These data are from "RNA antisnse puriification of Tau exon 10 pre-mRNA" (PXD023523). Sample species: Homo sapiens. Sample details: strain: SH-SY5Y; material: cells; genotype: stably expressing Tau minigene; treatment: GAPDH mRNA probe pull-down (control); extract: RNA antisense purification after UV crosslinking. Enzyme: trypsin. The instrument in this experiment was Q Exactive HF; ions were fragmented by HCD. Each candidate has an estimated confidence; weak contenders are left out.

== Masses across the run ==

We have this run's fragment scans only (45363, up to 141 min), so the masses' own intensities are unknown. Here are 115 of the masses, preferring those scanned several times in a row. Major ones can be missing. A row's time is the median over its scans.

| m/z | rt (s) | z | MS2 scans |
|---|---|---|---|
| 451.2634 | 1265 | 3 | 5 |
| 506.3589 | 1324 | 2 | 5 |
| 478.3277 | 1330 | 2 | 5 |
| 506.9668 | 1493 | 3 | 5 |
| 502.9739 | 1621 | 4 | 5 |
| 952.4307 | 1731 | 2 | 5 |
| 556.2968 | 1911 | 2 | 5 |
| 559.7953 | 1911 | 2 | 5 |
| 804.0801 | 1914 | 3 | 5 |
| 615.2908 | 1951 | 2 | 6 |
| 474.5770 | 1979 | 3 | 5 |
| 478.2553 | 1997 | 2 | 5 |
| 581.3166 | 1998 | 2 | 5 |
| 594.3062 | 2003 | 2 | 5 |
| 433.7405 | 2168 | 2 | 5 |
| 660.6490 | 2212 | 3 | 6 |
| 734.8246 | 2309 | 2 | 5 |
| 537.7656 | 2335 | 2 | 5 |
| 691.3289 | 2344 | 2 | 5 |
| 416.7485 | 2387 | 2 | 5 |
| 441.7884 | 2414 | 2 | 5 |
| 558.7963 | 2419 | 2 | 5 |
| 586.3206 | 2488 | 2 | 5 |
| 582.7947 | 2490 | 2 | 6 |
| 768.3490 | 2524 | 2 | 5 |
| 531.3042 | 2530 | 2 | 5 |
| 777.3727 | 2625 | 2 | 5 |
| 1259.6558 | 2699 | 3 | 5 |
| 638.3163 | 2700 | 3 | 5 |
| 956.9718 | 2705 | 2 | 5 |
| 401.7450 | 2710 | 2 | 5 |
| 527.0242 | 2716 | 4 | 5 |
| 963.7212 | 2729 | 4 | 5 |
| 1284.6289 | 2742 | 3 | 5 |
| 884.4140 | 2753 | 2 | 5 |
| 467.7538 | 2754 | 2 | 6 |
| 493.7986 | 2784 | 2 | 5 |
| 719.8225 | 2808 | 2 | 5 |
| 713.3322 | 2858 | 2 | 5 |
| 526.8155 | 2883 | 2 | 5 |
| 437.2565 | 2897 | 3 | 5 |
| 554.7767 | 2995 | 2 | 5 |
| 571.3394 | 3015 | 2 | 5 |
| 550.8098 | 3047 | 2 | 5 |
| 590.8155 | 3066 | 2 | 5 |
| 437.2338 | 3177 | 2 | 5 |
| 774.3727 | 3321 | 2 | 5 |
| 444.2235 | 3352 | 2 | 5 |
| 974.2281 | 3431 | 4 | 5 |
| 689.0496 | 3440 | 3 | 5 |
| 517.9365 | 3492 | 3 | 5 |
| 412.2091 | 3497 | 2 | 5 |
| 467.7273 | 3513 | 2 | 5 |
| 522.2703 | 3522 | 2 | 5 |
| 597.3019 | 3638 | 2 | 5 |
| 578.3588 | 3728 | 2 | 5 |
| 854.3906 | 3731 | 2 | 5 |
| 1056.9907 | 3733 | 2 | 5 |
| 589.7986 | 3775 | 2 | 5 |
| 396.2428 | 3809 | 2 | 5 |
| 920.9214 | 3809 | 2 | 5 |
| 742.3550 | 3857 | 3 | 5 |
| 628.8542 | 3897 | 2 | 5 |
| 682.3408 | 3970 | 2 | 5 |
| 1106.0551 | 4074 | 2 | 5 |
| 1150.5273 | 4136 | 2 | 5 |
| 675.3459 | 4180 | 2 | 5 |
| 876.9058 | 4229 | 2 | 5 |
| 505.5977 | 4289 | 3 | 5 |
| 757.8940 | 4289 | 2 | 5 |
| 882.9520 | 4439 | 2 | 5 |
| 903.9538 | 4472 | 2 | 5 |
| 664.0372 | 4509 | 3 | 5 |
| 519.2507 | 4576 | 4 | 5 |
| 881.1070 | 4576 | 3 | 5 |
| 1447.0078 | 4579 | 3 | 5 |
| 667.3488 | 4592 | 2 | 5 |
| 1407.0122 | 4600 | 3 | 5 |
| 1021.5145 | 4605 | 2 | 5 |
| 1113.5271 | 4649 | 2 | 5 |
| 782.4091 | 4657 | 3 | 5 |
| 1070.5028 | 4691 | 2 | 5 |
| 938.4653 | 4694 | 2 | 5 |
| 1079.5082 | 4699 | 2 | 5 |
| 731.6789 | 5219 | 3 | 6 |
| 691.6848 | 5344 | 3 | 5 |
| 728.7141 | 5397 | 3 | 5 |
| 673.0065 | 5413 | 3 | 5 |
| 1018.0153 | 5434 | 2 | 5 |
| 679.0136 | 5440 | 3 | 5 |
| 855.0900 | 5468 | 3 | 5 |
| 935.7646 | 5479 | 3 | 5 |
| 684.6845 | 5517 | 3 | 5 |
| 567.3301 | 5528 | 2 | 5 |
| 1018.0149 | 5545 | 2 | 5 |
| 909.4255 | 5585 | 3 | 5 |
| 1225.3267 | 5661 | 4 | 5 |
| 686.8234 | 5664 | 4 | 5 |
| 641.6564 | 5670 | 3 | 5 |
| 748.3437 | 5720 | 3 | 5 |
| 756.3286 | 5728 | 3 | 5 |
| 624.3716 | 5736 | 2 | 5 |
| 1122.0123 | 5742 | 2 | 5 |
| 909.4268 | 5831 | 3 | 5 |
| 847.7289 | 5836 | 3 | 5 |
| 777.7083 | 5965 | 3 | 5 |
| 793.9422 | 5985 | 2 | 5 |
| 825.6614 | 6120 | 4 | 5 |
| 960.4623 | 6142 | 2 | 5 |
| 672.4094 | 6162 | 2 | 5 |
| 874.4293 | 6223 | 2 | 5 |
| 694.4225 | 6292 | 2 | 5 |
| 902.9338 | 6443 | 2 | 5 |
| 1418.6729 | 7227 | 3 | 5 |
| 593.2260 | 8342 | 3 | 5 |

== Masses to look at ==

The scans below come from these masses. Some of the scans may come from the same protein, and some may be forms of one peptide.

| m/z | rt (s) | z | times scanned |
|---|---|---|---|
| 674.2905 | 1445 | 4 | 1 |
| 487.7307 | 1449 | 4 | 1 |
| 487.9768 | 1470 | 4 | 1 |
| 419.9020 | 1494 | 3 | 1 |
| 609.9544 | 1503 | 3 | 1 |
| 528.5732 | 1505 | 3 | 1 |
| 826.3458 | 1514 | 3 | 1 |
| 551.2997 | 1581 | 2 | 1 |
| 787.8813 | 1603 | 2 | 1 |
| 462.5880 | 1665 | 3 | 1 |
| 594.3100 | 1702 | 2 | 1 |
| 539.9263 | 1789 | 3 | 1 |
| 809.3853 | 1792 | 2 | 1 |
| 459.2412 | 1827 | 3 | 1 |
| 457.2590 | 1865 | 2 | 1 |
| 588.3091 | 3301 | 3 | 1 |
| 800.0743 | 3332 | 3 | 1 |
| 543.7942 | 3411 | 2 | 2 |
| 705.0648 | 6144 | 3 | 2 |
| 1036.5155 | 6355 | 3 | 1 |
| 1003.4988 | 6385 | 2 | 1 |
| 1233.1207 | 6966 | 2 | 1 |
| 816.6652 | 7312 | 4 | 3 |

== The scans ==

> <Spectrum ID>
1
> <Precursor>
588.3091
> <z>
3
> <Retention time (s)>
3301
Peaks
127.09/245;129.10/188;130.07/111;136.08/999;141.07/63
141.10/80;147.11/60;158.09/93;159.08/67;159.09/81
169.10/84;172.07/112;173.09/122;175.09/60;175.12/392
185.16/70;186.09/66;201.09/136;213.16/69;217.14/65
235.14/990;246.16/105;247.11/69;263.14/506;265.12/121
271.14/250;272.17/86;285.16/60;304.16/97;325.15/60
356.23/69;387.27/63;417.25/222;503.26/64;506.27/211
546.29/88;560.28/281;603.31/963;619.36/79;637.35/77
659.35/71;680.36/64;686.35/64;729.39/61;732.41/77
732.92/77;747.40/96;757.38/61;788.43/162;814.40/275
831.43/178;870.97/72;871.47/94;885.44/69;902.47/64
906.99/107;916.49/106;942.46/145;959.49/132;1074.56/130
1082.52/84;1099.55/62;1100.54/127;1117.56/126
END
Peptide matches:
1. VYVGNLGTGAGK(carb)GELER: very likely, 90%
From: Serine/arginine-rich splicing factor 7 (SRSF7, Q16629)
Explained peaks: 175.12 = y1, 304.16 = y2, 417.25 = y3, 546.29 = y4, 603.31 = y5, 831.43 = y7, 902.47 = y8, 959.49 = y9, 1117.56 = y11, 263.14 = b2, 158.09 = y1-NH3, 814.40 = y7-NH3, 885.44 = y8-NH3, 942.46 = y9-NH3, 1099.55 = y11-H2O, 1100.54 = y11-NH3, 686.35 = b7-NH3, 235.14 = a2, 141.07 = internal GT-H2O, 159.08 = internal GT, 172.07 = internal GN, 186.09 = internal GAG, 271.14 = internal VGN, 285.16 = internal GNL, 136.08 = imm(Y)

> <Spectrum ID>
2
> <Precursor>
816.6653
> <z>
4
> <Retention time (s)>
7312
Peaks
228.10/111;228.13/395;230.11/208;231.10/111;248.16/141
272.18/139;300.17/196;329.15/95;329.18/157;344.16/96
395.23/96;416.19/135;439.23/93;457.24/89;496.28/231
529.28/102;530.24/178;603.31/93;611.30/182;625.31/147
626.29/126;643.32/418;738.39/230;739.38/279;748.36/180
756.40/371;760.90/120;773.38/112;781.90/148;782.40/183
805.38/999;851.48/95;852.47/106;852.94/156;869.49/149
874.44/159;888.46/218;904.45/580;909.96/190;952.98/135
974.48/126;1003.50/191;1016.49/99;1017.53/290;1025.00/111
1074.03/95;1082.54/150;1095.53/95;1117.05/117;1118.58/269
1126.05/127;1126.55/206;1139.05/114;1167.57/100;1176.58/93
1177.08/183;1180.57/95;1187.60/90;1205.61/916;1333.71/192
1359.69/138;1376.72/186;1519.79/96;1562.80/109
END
Peptide matches: no reliable match

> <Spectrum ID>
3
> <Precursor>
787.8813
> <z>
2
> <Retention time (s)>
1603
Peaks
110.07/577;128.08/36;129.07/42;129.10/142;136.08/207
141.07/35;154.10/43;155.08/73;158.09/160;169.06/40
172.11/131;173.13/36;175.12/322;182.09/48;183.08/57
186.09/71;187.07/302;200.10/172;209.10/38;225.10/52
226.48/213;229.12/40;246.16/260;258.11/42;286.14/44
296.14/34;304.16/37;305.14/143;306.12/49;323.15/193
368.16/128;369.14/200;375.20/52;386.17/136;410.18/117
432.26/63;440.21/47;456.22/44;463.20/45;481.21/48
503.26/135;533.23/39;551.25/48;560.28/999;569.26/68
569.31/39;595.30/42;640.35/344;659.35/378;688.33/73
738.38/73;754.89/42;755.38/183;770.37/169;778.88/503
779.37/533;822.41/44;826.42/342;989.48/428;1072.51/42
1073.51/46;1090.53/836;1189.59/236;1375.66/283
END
Peptide matches:
1. QAGEVTYADAHKER: near certain, 99%
From: Serine/arginine-rich splicing factor 6 (SRSF6, Q13247)
Explained peaks: 175.12 = y1, 304.16 = y2, 432.26 = y3, 569.31 = y4, 640.35 = y5, 755.38 = y6, 826.42 = y7, 989.48 = y8, 1090.53 = y9, 1189.59 = y10, 595.30 = y10 2+, 1375.66 = y12, 688.33 = y12 2+, 200.10 = b2, 386.17 = b4, 158.09 = y1-NH3, 1072.51 = y9-H2O, 182.09 = b2-H2O, 183.08 = b2-NH3, 368.16 = b4-H2O, 369.14 = b4-NH3, 569.26 = b6-NH3, 172.11 = a2, 778.88 = p-H2O 2+, 779.37 = p-NH3 2+, 129.07 = internal AG, 169.06 = internal GE-H2O, 187.07 = internal GE, 209.10 = internal AH, 229.12 = internal EV, 258.11 = internal AGE, 286.14 = internal GEV, 110.07 = imm(H), 136.08 = imm(Y), 1073.51 = y9-H2O iso1

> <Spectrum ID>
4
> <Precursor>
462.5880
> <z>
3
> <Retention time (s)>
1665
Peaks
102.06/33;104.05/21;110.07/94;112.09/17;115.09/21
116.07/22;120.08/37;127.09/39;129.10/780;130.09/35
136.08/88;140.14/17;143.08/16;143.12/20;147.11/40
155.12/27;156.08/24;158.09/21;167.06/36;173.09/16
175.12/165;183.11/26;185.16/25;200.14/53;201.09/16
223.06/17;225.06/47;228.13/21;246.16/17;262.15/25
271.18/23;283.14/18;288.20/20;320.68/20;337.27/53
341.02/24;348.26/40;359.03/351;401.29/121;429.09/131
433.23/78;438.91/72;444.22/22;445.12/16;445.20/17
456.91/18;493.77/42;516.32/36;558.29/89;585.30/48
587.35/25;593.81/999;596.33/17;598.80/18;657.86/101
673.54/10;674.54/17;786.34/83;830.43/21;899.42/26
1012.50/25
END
Peptide matches:
1. AKAERENADIIR: near certain, 99%
From: ATPase family AAA domain-containing protein 3A (ATAD3A, Q9NVI7) (or a close relative)
Explained peaks: 175.12 = y1, 288.20 = y2, 401.29 = y3, 516.32 = y4, 587.35 = y5, 830.43 = y7, 493.77 = y8 2+, 558.29 = y9 2+, 593.81 = y10 2+, 657.86 = y11 2+, 438.91 = y11 3+, 200.14 = b2, 271.18 = b3, 158.09 = y1-NH3, 585.30 = y10-NH3 2+, 183.11 = b2-NH3, 127.09 = b3-H2O 2+, 456.91 = p-NH3 3+, 173.09 = internal AE-CO, 201.09 = internal AE, 102.06 = imm(E), 112.09 = imm(R-NH3)

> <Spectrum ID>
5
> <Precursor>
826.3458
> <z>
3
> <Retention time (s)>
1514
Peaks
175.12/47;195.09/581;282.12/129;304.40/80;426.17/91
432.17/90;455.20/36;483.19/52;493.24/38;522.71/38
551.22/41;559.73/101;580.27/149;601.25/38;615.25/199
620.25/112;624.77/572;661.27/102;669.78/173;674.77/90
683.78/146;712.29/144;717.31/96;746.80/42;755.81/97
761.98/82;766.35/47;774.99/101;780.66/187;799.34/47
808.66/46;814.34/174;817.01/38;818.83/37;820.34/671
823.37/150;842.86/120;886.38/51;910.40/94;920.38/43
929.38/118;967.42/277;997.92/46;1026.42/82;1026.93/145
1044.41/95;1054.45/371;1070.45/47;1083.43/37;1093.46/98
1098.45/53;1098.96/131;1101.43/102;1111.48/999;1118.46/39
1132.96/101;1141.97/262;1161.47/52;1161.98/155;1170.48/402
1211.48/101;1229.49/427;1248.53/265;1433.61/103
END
Peptide matches:
1. HGSGSGHSSSYGQHGSGSGWSSSSGR: near certain, 99%
From: Hornerin (HRNR, Q86YZ3), a common contaminant
Explained peaks: 175.12 = y1, 493.24 = y5, 580.27 = y6, 766.35 = y7, 823.37 = y8, 910.40 = y9, 967.42 = y10, 1054.45 = y11, 1111.48 = y12, 1248.53 = y13, 624.77 = y13 2+, 1433.61 = y15, 717.31 = y15 2+, 929.38 = y19 2+, 997.92 = y20 2+, 1026.42 = y21 2+, 1098.45 = y23 2+, 1141.97 = y24 2+, 1170.48 = y25 2+, 780.66 = y25 3+, 195.09 = b2, 282.12 = b3, 426.17 = b5, 483.19 = b6, 620.25 = b7, 1044.41 = b11, 522.71 = b11 2+, 1101.43 = b12, 551.22 = b12 2+, 1229.49 = b13, 615.25 = b13 2+, 683.78 = b14 2+, 712.29 = b15 2+, 755.81 = b16 2+, 1093.46 = y12-H2O, 920.38 = y19-H2O 2+, 1132.96 = y24-H2O 2+, 1161.47 = y25-H2O 2+, 1161.98 = y25-NH3 2+, 432.17 = b10-H2O 2+, 1083.43 = b12-H2O, 1211.48 = b13-H2O, 674.77 = b14-H2O 2+, 746.80 = b16-H2O 2+, 818.83 = b18-H2O 2+, 455.20 = a6, 820.34 = p-H2O 3+, 1026.93 = y21 2+ iso1, 1098.96 = y23 2+ iso1

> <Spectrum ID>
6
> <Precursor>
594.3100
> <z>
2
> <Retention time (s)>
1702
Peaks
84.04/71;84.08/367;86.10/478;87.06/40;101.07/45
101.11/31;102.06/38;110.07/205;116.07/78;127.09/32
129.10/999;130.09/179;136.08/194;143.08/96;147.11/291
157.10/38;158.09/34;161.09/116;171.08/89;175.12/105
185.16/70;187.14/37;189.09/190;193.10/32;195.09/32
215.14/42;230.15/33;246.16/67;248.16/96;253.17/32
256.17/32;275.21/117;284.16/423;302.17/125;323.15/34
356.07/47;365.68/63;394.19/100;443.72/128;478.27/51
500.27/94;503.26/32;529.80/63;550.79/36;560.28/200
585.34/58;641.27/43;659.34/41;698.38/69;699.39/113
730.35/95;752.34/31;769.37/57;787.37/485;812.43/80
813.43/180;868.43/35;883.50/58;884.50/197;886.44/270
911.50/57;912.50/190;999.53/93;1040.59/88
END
Peptide matches:
1. STLVGHDT(-h2o)FTK: likely, 70%
2. STLVGHD(-h2o)TFTK: long shot, 15%
The peaks do not settle the modification site.
From: Streptavidin (P22629, Streptomyces avidinii), a common contaminant
Explained peaks for the leading candidate: 147.11 = y1, 248.16 = y2, 478.27 = y4, 730.35 = y6, 365.68 = y6 2+, 787.37 = y7, 394.19 = y7 2+, 886.44 = y8, 443.72 = y8 2+, 999.53 = y9, 500.27 = y9 2+, 550.79 = y10 2+, 189.09 = b2, 302.17 = b3, 129.10 = y1-H2O, 130.09 = y1-NH3, 230.15 = y2-H2O, 769.37 = y7-H2O, 868.43 = y8-H2O, 171.08 = b2-H2O, 284.16 = b3-H2O, 161.09 = a2, 157.10 = internal VG, 187.14 = internal TL-CO, 195.09 = internal GH, 215.14 = internal TL, 84.08 = imm(K-NH3), 86.10 = imm(L/I), 101.11 = imm(K), 110.07 = imm(H)

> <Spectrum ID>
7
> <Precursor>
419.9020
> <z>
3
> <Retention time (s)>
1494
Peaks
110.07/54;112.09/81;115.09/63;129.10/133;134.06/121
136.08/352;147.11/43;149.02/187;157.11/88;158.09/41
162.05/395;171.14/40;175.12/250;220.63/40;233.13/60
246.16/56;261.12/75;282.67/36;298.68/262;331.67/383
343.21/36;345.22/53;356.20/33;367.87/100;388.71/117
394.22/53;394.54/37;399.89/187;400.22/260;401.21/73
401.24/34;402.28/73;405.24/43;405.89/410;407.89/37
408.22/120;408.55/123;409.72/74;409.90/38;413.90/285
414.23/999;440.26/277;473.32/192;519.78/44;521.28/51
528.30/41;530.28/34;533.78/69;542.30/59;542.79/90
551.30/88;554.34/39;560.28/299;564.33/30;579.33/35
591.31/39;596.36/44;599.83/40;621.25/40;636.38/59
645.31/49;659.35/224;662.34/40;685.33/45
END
Peptide matches:
1. RSRFDRPPAR: near certain, 99%
From: Serine/arginine-rich splicing factor 7 (SRSF7, Q16629)
Explained peaks: 175.12 = y1, 246.16 = y2, 343.21 = y3, 440.26 = y4, 220.63 = y4 2+, 596.36 = y5, 298.68 = y5 2+, 356.20 = y6 2+, 551.30 = y9 2+, 367.87 = y9 3+, 662.34 = b5, 331.67 = b5 2+, 409.72 = b6 2+, 542.30 = b9 2+, 157.11 = y1-H2O, 158.09 = y1-NH3, 579.33 = y5-NH3, 542.79 = y9-NH3 2+, 530.28 = b4-NH3, 645.31 = b5-NH3, 401.21 = b6-NH3 2+, 533.78 = b9-NH3 2+, 413.90 = p-H2O 3+, 414.23 = p-NH3 3+, 112.09 = imm(R-NH3)

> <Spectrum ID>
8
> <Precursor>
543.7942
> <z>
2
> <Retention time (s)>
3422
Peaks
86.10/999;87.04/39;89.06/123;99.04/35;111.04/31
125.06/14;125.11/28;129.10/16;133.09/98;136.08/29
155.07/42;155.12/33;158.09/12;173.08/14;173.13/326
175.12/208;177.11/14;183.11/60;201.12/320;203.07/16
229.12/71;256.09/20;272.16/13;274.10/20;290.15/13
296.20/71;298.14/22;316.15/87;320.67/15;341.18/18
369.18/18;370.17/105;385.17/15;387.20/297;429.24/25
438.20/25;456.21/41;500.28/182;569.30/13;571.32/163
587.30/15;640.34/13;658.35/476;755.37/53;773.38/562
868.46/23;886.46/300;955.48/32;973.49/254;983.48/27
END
Peptide matches:
1. TVDLSSH(ox)LAK: long shot, 25%
From: Dolichyl-diphosphooligosaccharide--protein glycosyltransferase subunit 1 (RPN1, P04843), if the peptide is right
Explained peaks: 571.32 = y5, 658.35 = y6, 886.46 = y8, 201.12 = b2, 316.15 = b3, 429.24 = b4, 129.10 = y1-H2O, 640.34 = y6-H2O, 320.67 = y6-H2O 2+, 868.46 = y8-H2O, 183.11 = b2-H2O, 298.14 = b3-H2O, 173.13 = a2, 229.12 = internal DL, 86.10 = imm(L/I)

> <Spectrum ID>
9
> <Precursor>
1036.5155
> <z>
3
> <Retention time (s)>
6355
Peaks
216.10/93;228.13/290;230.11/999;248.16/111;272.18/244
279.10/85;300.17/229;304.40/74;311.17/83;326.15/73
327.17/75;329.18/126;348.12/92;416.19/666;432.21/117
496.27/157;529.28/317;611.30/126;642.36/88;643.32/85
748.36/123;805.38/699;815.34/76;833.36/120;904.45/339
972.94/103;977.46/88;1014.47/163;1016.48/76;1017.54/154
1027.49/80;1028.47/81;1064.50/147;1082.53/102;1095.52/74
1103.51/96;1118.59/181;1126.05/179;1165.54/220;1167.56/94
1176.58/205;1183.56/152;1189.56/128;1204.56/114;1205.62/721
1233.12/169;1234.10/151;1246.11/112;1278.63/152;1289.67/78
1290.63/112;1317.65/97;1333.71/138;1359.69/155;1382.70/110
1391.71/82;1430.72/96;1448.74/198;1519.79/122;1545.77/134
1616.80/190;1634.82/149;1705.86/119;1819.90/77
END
Peptide matches:
1. NTQWLLTSGTTEANAWKSTLVGHDTFTK: near certain, 99%
From: Streptavidin (P22629, Streptomyces avidinii), a common contaminant
Explained peaks: 248.16 = y2, 496.27 = y4, 611.30 = y5, 748.36 = y6, 805.38 = y7, 904.45 = y8, 1017.54 = y9, 1118.59 = y10, 1205.62 = y11, 1333.71 = y12, 1519.79 = y13, 1082.53 = y20 2+, 1126.05 = y21 2+, 1176.58 = y22 2+, 1233.12 = y23 2+, 1289.67 = y24 2+, 1382.70 = y25 2+, 216.10 = b2, 643.32 = b5, 1167.56 = y22-H2O 2+, 326.15 = b3-H2O, 416.19 = internal TQW, 529.28 = internal TQWL

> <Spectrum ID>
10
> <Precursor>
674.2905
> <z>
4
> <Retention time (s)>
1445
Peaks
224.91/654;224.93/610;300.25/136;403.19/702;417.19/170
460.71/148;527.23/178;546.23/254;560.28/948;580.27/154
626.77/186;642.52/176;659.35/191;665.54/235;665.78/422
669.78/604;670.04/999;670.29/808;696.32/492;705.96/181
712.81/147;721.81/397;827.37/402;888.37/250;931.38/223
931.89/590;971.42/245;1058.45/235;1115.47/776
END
Peptide matches:
1. GRHGSGSGHSSSYGQHGSGSGW(kyn)SSSSGR: toss-up, 40%
From: Hornerin (HRNR, Q86YZ3), a common contaminant, if the peptide is right
Explained peaks: 580.27 = y6, 827.37 = y8, 971.42 = y10, 1058.45 = y11, 1115.47 = y12, 626.77 = y13 2+, 931.38 = y19 2+, 696.32 = b8, 417.19 = b9 2+, 460.71 = b10 2+, 721.81 = b15 2+, 527.23 = b16 3+, 546.23 = b17 3+, 712.81 = b15-H2O 2+, 669.78 = p-H2O 4+, 670.04 = p-NH3 4+, 670.29 = p-NH3 4+ iso1

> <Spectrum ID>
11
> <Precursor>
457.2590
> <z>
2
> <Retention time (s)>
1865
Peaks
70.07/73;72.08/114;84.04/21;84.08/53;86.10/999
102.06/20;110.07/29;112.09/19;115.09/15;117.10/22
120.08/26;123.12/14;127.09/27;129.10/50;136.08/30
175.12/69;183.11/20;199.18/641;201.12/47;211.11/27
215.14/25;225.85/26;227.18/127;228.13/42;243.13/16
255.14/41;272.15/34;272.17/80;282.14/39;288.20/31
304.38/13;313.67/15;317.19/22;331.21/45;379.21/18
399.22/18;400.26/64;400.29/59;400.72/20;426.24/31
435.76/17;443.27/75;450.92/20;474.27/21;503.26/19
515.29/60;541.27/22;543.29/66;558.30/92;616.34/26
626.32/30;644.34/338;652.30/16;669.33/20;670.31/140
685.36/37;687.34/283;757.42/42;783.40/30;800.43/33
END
Peptide matches:
1. LIEDK(carb)PR: very likely, 90%
From: Serine/arginine-rich splicing factor 6 (SRSF6, Q13247)
Explained peaks: 175.12 = y1, 272.17 = y2, 443.27 = y3, 558.30 = y4, 687.34 = y5, 800.43 = y6, 400.72 = y6 2+, 227.18 = b2, 255.14 = y2-NH3, 426.24 = y3-NH3, 541.27 = y4-NH3, 669.33 = y5-H2O, 670.31 = y5-NH3, 783.40 = y6-NH3, 199.18 = a2, 215.14 = internal IE-CO, 243.13 = internal IE, 70.07 = imm(P), 84.04 = imm(E-H2O), 86.10 = imm(L/I), 102.06 = imm(E), 112.09 = imm(R-NH3)

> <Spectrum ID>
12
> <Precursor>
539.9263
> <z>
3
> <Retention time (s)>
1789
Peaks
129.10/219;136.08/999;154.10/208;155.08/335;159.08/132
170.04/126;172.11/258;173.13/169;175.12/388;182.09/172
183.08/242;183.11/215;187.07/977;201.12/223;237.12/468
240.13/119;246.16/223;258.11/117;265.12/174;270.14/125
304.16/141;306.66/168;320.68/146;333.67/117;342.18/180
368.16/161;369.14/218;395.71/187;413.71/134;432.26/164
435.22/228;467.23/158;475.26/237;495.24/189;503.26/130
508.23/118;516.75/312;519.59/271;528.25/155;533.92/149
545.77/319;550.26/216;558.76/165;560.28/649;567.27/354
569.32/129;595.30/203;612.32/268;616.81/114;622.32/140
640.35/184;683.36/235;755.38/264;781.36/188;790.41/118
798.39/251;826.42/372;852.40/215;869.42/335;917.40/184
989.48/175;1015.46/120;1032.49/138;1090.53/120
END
Compared with scan 3, the neutral mass is about 43.01 Da heavier. Shared peaks include that scan's y1 and y2. Moved by the same mass: that scan's y3 to 475.26, y4 to 612.32, y5 to 683.36, y6 to 798.39, y7 to 869.42.
Peptide matches:
1. QAGEVTYADAHK(carb)ER: very likely, 90%
From: Serine/arginine-rich splicing factor 6 (SRSF6, Q13247)
Explained peaks: 175.12 = y1, 304.16 = y2, 475.26 = y3, 612.32 = y4, 306.66 = y4 2+, 683.36 = y5, 342.18 = y5 2+, 798.39 = y6, 869.42 = y7, 435.22 = y7 2+, 1032.49 = y8, 516.75 = y8 2+, 567.27 = y9 2+, 616.81 = y10 2+, 595.30 = y4-NH3, 333.67 = y5-NH3 2+, 781.36 = y6-NH3, 852.40 = y7-NH3, 1015.46 = y8-NH3, 508.23 = y8-NH3 2+, 558.76 = y9-NH3 2+, 182.09 = b2-H2O, 183.08 = b2-NH3, 368.16 = b4-H2O, 369.14 = b4-NH3, 467.23 = b5-H2O, 917.40 = b9-H2O, 172.11 = a2, 533.92 = p-H2O 3+, 159.08 = internal GE-CO, 173.13 = internal VT-CO, 183.11 = internal VT-H2O, 187.07 = internal GE, 201.12 = internal VT, 237.12 = internal TY-CO, 258.11 = internal AGE, 265.12 = internal TY, 136.08 = imm(Y)

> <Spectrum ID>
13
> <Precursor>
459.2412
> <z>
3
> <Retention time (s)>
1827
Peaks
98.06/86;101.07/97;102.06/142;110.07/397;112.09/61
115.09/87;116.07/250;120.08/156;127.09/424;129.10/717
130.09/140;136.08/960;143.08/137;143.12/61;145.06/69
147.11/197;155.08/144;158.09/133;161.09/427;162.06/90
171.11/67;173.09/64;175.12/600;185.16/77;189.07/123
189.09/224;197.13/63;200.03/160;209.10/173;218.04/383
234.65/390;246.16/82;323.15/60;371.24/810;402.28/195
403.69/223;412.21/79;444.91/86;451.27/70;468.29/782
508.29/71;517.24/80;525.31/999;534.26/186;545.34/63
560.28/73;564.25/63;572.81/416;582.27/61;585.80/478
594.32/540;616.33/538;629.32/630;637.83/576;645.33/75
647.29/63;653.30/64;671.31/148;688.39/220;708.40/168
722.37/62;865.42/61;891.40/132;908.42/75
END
Peptide matches:
1. TSGRDK(carb)YGPPVR: very likely, 90%
From: Serine/arginine-rich splicing factor 6 (SRSF6, Q13247)
Explained peaks: 175.12 = y1, 371.24 = y3, 468.29 = y4, 234.65 = y4 2+, 525.31 = y5, 594.32 = y10 2+, 637.83 = y11 2+, 189.09 = b2, 517.24 = b5, 908.42 = b8, 158.09 = y1-NH3, 451.27 = y4-NH3, 508.29 = y5-NH3, 585.80 = y10-NH3 2+, 629.32 = y11-NH3 2+, 671.31 = b6-NH3, 891.40 = b8-NH3, 161.09 = a2, 127.09 = internal GP-CO, 145.06 = internal SG, 155.08 = internal GP, 197.13 = internal PV, 112.09 = imm(R-NH3), 136.08 = imm(Y)

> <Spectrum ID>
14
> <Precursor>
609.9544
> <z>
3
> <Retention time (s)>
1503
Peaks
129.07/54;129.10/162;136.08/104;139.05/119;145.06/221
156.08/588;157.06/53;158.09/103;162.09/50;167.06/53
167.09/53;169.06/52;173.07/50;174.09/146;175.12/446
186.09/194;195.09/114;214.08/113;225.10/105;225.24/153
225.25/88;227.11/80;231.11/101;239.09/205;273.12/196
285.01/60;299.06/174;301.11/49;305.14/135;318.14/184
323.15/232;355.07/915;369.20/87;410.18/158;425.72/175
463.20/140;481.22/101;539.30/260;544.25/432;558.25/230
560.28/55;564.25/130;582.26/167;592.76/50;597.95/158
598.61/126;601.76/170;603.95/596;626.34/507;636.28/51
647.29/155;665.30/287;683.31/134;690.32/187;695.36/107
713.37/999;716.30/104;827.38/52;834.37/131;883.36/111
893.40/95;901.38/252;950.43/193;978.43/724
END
Peptide matches:
1. SRGPYESGSGHSSGLGHR: very likely, 90%
From: Hornerin (HRNR, Q86YZ3), a common contaminant
Explained peaks: 175.12 = y1, 369.20 = y3, 539.30 = y5, 626.34 = y6, 713.37 = y7, 425.72 = y8 2+, 690.32 = b6, 834.37 = b8, 978.43 = b10, 558.25 = b11 2+, 601.76 = b12 2+, 827.38 = b17 2+, 158.09 = y1-NH3, 695.36 = y7-H2O, 227.11 = b2-NH3, 544.25 = b5-NH3, 592.76 = b12-H2O 2+, 636.28 = b13-H2O 2+, 950.43 = a10, 603.95 = p-H2O 3+, 145.06 = internal SG, 167.09 = internal GH-CO, 195.09 = internal GH, 225.10 = internal HS, 136.08 = imm(Y)

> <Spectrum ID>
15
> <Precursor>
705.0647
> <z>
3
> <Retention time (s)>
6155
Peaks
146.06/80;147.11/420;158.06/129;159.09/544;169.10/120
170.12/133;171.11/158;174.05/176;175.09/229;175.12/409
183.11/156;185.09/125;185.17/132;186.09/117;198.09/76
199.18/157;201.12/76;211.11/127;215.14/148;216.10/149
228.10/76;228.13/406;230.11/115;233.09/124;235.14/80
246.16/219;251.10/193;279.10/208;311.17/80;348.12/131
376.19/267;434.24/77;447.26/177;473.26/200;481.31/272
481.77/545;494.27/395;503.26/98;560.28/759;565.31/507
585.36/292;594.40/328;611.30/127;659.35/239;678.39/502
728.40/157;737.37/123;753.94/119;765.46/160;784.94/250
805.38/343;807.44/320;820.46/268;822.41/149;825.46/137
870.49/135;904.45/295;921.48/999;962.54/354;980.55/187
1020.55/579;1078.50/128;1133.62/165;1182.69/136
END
Peptide matches:
1. LPK(carb)VIGNQSLVNELAFTAR: toss-up, 50%
2. (carb)-LPKVIGNQSLVNELAFTAR: long shot, 35%
The peaks do not settle the modification site.
From: Delta(3,5)-Delta(2,4)-dienoyl-CoA isomerase, mitochondrial (ECH1, Q13011)
Explained peaks for the leading candidate: 175.12 = y1, 246.16 = y2, 494.27 = y4, 565.31 = y5, 678.39 = y6, 807.44 = y7, 921.48 = y8, 1020.55 = y9, 1133.62 = y10, 481.31 = b4, 594.40 = b5, 765.46 = b7, 447.26 = b8 2+, 980.55 = b9, 904.45 = y8-NH3, 183.11 = b3-NH3 2+, 962.54 = b9-H2O, 481.77 = b9-H2O 2+, 171.11 = internal IG, 198.09 = internal QS-H2O, 201.12 = internal SL, 216.10 = internal QS

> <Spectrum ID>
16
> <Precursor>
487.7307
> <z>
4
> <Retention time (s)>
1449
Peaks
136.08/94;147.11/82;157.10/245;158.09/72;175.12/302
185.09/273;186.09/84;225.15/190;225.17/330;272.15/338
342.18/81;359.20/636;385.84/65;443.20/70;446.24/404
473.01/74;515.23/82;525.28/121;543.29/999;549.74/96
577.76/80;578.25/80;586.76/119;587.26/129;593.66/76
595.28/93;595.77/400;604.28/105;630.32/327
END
Peptide matches:
1. QSLGHGQHGSGSGQSPSPSR: very likely, 90%
From: Hornerin (HRNR, Q86YZ3), a common contaminant
Explained peaks: 175.12 = y1, 359.20 = y3, 446.24 = y4, 543.29 = y5, 272.15 = y5 2+, 630.32 = y6, 595.77 = b13 2+, 158.09 = y1-NH3, 342.18 = y3-NH3, 525.28 = y5-H2O, 443.20 = b9-NH3 2+, 515.23 = b11-NH3 2+, 586.76 = b13-H2O 2+, 587.26 = b13-NH3 2+, 157.10 = internal SP-CO, 185.09 = internal SP, 186.09 = internal GQ

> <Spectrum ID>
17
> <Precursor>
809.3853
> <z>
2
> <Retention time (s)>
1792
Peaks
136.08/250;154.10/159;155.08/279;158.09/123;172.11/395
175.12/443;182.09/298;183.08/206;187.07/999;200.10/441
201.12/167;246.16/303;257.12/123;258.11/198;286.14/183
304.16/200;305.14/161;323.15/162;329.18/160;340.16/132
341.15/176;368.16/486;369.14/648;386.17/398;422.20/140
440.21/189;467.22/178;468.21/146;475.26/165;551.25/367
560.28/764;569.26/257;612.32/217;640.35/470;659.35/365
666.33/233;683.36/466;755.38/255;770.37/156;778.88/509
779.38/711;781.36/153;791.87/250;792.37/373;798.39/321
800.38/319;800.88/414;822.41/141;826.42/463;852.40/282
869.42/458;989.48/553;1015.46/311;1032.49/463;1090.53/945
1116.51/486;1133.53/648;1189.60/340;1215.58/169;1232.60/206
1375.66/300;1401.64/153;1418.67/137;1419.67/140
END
Same neutral mass as scan 12, at another charge and at about the same time. Shared peaks include scan 12's y1, y2, y3, y4, y5, y6, y7 and y8.
Peptide matches:
1. QAGEVTYADAHK(carb)ER: very likely, 90%
From: Serine/arginine-rich splicing factor 6 (SRSF6, Q13247)
Explained peaks: 175.12 = y1, 304.16 = y2, 475.26 = y3, 612.32 = y4, 683.36 = y5, 798.39 = y6, 869.42 = y7, 1032.49 = y8, 1133.53 = y9, 1232.60 = y10, 1418.67 = y12, 200.10 = b2, 257.12 = b3, 386.17 = b4, 158.09 = y1-NH3, 666.33 = y5-NH3, 781.36 = y6-NH3, 852.40 = y7-NH3, 1015.46 = y8-NH3, 1116.51 = y9-NH3, 1215.58 = y10-NH3, 1401.64 = y12-NH3, 182.09 = b2-H2O, 183.08 = b2-NH3, 368.16 = b4-H2O, 369.14 = b4-NH3, 467.22 = b5-H2O, 468.21 = b5-NH3, 569.26 = b6-NH3, 172.11 = a2, 800.38 = p-H2O 2+, 800.88 = p-NH3 2+, 187.07 = internal GE, 201.12 = internal VT, 258.11 = internal AGE, 286.14 = internal GEV, 136.08 = imm(Y), 1419.67 = y12 iso1

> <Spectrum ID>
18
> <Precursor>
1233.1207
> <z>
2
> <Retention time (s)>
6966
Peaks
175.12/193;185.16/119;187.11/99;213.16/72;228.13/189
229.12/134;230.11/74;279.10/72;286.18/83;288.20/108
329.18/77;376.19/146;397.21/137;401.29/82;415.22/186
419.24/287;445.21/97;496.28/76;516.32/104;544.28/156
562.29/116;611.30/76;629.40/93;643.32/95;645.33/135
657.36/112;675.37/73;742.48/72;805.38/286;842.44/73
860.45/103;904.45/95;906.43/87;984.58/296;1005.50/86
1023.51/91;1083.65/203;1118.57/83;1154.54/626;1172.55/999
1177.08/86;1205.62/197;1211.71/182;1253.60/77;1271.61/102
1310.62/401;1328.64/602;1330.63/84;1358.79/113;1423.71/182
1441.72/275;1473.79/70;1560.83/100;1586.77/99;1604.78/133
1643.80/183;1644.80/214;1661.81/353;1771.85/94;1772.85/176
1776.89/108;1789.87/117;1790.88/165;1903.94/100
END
Compared with scan 9, this peptide measures about 642.30 Da lighter. The peaks in common include scan 9's y4, y5, y7, y8, y10 and y11.
Peptide matches:
1. LTSGTTEANAWKSTLVGHDTFTK: very likely, 90%
From: Streptavidin (P22629, Streptomyces avidinii), a common contaminant
Explained peaks: 496.28 = y4, 611.30 = y5, 805.38 = y7, 904.45 = y8, 1118.57 = y10, 1205.62 = y11, 1330.63 = b13-NH3, 1643.80 = b16-NH3, 1644.80 = b16-NH3 iso1

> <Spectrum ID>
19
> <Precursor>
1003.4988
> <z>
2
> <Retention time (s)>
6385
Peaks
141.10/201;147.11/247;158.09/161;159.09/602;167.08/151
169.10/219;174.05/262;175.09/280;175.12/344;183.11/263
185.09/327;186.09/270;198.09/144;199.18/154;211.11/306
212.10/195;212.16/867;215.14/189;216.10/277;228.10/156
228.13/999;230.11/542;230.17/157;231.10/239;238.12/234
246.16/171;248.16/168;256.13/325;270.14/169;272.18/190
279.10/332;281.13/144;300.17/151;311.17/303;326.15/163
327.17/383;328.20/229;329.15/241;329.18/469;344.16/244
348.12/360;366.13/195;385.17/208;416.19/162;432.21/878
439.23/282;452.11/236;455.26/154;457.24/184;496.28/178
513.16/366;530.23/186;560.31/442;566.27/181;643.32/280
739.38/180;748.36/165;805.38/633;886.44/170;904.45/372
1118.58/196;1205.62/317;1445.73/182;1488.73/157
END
Relative to scan 18, this peptide measures about 459.24 Da lighter. The peaks in common include that scan's y4, y7, y8, y10 and y11.
Peptide matches:
1. TEANAWKSTLVGHDTFTK: near certain, 99%
From: Streptavidin (P22629, Streptomyces avidinii), a common contaminant
Explained peaks: 147.11 = y1, 248.16 = y2, 496.28 = y4, 748.36 = y6, 805.38 = y7, 904.45 = y8, 1118.58 = y10, 1205.62 = y11, 231.10 = b2, 886.44 = y8-H2O, 159.09 = imm(W)

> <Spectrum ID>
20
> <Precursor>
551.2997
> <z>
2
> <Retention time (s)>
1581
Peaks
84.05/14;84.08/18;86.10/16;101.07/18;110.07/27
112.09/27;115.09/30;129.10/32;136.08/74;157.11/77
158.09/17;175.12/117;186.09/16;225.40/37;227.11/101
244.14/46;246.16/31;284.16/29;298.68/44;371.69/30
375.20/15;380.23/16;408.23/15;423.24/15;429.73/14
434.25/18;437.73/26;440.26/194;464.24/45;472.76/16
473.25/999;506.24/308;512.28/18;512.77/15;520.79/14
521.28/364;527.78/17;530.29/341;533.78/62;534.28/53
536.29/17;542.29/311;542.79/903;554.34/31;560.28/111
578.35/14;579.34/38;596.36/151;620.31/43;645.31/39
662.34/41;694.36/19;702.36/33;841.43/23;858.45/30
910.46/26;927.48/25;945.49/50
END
Against scan 7, the neutral mass is about 156.10 Da lighter. Recurring here: scan 7's y1, y2, y4, y5 and y5 2+. Shifted by that mass, divided by the ion's charge: scan 7's b5 to 506.24 (b4 here), b9 2+ to 464.24 (b8 2+ here).
Peptide matches:
1. SRFDRPPAR: near certain, 99%
From: Serine/arginine-rich splicing factor 7 (SRSF7, Q16629)
Explained peaks: 175.12 = y1, 246.16 = y2, 440.26 = y4, 596.36 = y5, 298.68 = y5 2+, 858.45 = y7, 429.73 = y7 2+, 244.14 = b2, 506.24 = b4, 662.34 = b5, 927.48 = b8, 464.24 = b8 2+, 157.11 = y1-H2O, 158.09 = y1-NH3, 423.24 = y4-NH3, 579.34 = y5-NH3, 694.36 = y6-NH3, 841.43 = y7-NH3, 227.11 = b2-NH3, 645.31 = b5-NH3, 371.69 = b6-NH3 2+, 910.46 = b8-NH3, 542.29 = p-H2O 2+, 542.79 = p-NH3 2+, 112.09 = imm(R-NH3)

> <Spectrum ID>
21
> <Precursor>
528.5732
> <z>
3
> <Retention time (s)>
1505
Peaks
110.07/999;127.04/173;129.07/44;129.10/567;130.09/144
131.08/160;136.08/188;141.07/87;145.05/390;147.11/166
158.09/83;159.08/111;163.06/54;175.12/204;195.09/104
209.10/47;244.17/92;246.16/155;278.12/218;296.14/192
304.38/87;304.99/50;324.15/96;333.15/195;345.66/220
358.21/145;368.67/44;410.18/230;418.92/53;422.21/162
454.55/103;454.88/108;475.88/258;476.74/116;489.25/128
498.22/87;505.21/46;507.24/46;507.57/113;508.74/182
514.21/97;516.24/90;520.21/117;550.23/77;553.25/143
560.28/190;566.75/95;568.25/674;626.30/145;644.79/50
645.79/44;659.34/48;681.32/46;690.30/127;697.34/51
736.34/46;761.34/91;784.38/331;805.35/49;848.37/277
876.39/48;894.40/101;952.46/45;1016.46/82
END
Peptide matches:
1. SAHGTNPASAHMAGM(ox)K: near certain, 98%
From: Glycine dehydrogenase (decarboxylating), mitochondrial (GLDC, P23378)
Explained peaks: 147.11 = y1, 422.21 = y4, 553.25 = y5, 690.30 = y6, 345.66 = y6 2+, 761.34 = y7, 848.37 = y8, 1016.46 = y10, 508.74 = y10 2+, 644.79 = y13 2+, 475.88 = y14 3+, 159.08 = b2, 296.14 = b3, 568.25 = b6, 333.15 = b7 2+, 736.34 = b8, 368.67 = b8 2+, 894.40 = b10, 516.24 = b11 2+, 645.79 = b14 2+, 129.10 = y1-H2O, 130.09 = y1-NH3, 358.21 = y4-CH4SO, 489.25 = y5-CH4SO, 626.30 = y6-CH4SO, 697.34 = y7-CH4SO, 784.38 = y8-CH4SO, 476.74 = y10-CH4SO 2+, 141.07 = b2-H2O, 278.12 = b3-H2O, 550.23 = b6-H2O, 324.15 = b7-H2O 2+, 805.35 = b9-H2O, 876.39 = b10-H2O, 131.08 = a2, 507.24 = p-CH4SO 3+, 129.07 = internal AG, 195.09 = internal HG, 209.10 = internal AH, 410.18 = internal HGTN, 110.07 = imm(H)

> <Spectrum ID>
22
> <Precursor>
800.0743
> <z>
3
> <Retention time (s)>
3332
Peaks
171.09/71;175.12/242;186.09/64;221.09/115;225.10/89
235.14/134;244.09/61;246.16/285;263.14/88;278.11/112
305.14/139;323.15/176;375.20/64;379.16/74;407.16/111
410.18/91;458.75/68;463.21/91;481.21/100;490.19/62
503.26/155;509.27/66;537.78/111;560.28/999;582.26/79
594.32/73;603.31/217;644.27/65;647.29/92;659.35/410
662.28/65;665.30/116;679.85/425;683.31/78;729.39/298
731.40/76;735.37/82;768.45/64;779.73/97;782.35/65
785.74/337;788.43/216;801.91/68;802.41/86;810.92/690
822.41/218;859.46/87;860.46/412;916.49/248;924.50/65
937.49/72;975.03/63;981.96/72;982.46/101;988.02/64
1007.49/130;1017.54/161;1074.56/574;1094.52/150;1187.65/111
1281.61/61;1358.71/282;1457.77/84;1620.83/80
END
Peptide matches:
1. YGGETK(carb)VYVGNLGTGAGKGELER: very likely, 90%
From: Serine/arginine-rich splicing factor 7 (SRSF7, Q16629)
Explained peaks: 175.12 = y1, 603.31 = y5, 788.43 = y7, 859.46 = y8, 916.49 = y9, 458.75 = y9 2+, 1017.54 = y10, 509.27 = y10 2+, 1074.56 = y11, 537.78 = y11 2+, 1187.65 = y12, 594.32 = y12 2+, 1358.71 = y14, 679.85 = y14 2+, 1457.77 = y15, 729.39 = y15 2+, 1620.83 = y16, 810.92 = y16 2+, 860.46 = y17 2+, 221.09 = b2, 278.11 = b3, 407.16 = b4, 801.91 = y16-H2O 2+, 802.41 = y16-NH3 2+, 937.49 = y18-NH3 2+, 988.02 = y19-NH3 2+, 490.19 = b5-H2O, 662.28 = b6-NH3, 379.16 = a4, 186.09 = internal GAG, 235.14 = internal VY-CO, 244.09 = internal GGE, 263.14 = internal VY

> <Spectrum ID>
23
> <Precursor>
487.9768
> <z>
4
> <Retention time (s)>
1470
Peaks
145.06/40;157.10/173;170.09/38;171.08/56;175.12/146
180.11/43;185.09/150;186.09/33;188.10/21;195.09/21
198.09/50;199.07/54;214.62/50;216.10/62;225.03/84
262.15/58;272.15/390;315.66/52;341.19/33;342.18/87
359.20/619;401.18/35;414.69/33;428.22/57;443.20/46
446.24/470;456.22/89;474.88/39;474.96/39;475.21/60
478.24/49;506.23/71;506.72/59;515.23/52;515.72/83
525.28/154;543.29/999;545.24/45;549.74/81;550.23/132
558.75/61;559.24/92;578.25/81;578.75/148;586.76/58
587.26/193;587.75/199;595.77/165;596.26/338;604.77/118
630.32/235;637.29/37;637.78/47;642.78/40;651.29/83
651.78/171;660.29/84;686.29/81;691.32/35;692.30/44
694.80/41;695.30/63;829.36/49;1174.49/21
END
Relative to scan 16, the neutral mass is about 0.98 Da heavier. Recurring here: that scan's y1, y3, y4, y5, y5 2+ and y6. Moved by the same mass, divided by the ion's charge: that scan's b13 2+ to 596.26.
Peptide matches:
1. QSLGHGQ(deam)HGSGSGQSPSPSR: likely, 80%
From: Hornerin (HRNR, Q86YZ3), a common contaminant, if the peptide is right
Explained peaks: 175.12 = y1, 262.15 = y2, 359.20 = y3, 180.11 = y3 2+, 446.24 = y4, 543.29 = y5, 272.15 = y5 2+, 630.32 = y6, 315.66 = y6 2+, 216.10 = b2, 596.26 = b13 2+, 660.29 = b14 2+, 341.19 = y3-H2O, 342.18 = y3-NH3, 428.22 = y4-H2O, 214.62 = y4-H2O 2+, 525.28 = y5-H2O, 198.09 = b2-H2O, 199.07 = b2-NH3, 506.23 = b5-NH3, 691.32 = b7-H2O, 692.30 = b7-NH3, 829.36 = b8-NH3, 414.69 = b8-H2O 2+, 443.20 = b9-H2O 2+, 515.23 = b11-H2O 2+, 515.72 = b11-NH3 2+, 558.75 = b12-H2O 2+, 559.24 = b12-NH3 2+, 1174.49 = b13-NH3, 587.26 = b13-H2O 2+, 651.29 = b14-H2O 2+, 651.78 = b14-NH3 2+, 694.80 = b15-H2O 2+, 695.30 = b15-NH3 2+, 188.10 = a2, 145.06 = internal GS, 157.10 = internal SP-CO, 185.09 = internal SP, 186.09 = internal GQ, 195.09 = internal GH, 587.75 = b13-H2O 2+ iso1

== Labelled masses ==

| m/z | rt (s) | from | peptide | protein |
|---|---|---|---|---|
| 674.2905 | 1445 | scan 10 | GRHGSGSGHSSSYGQHGSGSGW(kyn)SSSSGR (only a guess) | HRNR, a contaminant, if the peptide is right |
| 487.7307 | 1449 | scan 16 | QSLGHGQHGSGSGQSPSPSR | HRNR, a contaminant |
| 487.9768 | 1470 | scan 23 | QSLGHGQ(deam)HGSGSGQSPSPSR (uncertain) | HRNR, a contaminant, if the peptide is right |
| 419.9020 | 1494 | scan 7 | RSRFDRPPAR | SRSF7 |
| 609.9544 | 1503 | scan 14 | SRGPYESGSGHSSGLGHR | HRNR, a contaminant |
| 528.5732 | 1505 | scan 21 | SAHGTNPASAHMAGM(ox)K | GLDC |
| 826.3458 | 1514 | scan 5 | HGSGSGHSSSYGQHGSGSGWSSSSGR | HRNR, a contaminant |
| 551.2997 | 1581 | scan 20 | SRFDRPPAR | SRSF7 |
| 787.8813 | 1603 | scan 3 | QAGEVTYADAHKER | SRSF6 |
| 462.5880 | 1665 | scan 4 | AKAERENADIIR | ATAD3A (or a close relative) |
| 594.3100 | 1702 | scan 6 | STLVGHDT(-h2o)FTK (site uncertain) | Streptavidin (P22629) of Streptomyces avidinii, a contaminant |
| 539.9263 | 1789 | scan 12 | QAGEVTYADAHK(carb)ER | SRSF6 |
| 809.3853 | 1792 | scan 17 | QAGEVTYADAHK(carb)ER | SRSF6 |
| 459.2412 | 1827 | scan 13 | TSGRDK(carb)YGPPVR | SRSF6 |
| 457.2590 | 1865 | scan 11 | LIEDK(carb)PR | SRSF6 |
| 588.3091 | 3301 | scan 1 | VYVGNLGTGAGK(carb)GELER | SRSF7 |
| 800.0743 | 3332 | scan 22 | YGGETK(carb)VYVGNLGTGAGKGELER | SRSF7 |
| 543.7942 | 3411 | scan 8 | TVDLSSH(ox)LAK (only a guess) | RPN1, if the peptide is right |
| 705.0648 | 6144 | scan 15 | LPK(carb)VIGNQSLVNELAFTAR (site uncertain) | ECH1 |
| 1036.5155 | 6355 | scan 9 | NTQWLLTSGTTEANAWKSTLVGHDTFTK | Streptavidin (P22629) of Streptomyces avidinii, a contaminant |
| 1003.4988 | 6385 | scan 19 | TEANAWKSTLVGHDTFTK | Streptavidin (P22629) of Streptomyces avidinii, a contaminant |
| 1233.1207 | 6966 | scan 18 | LTSGTTEANAWKSTLVGHDTFTK | Streptavidin (P22629) of Streptomyces avidinii, a contaminant |
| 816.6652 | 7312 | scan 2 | not assigned | - |

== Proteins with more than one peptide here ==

- Scans 1, 7, 20 and 22: 4 peptides of Serine/arginine-rich splicing factor 7 (SRSF7, Q16629). These scans cover residues 7-29 and 88-97 of its 238 residues.
- Scans 3, 11, 12, 13 and 17: 3 peptides of Serine/arginine-rich splicing factor 6 (SRSF6, Q13247). These scans cover residues 96-107, 132-145 and 178-184 of its 344 residues.
- Scans 5, 14 and 16: 3 peptides of Hornerin (HRNR, Q86YZ3), a common contaminant. These scans cover residues 992-1011, 1036-1053 and 1365-1390 of its 2850 residues. Scans 10 and 23 may belong here too.
- Scans 6, 9, 18 and 19: 4 peptides of Streptavidin (P22629, Streptomyces avidinii), a common contaminant. These scans cover residues 129-156 of its 183 residues.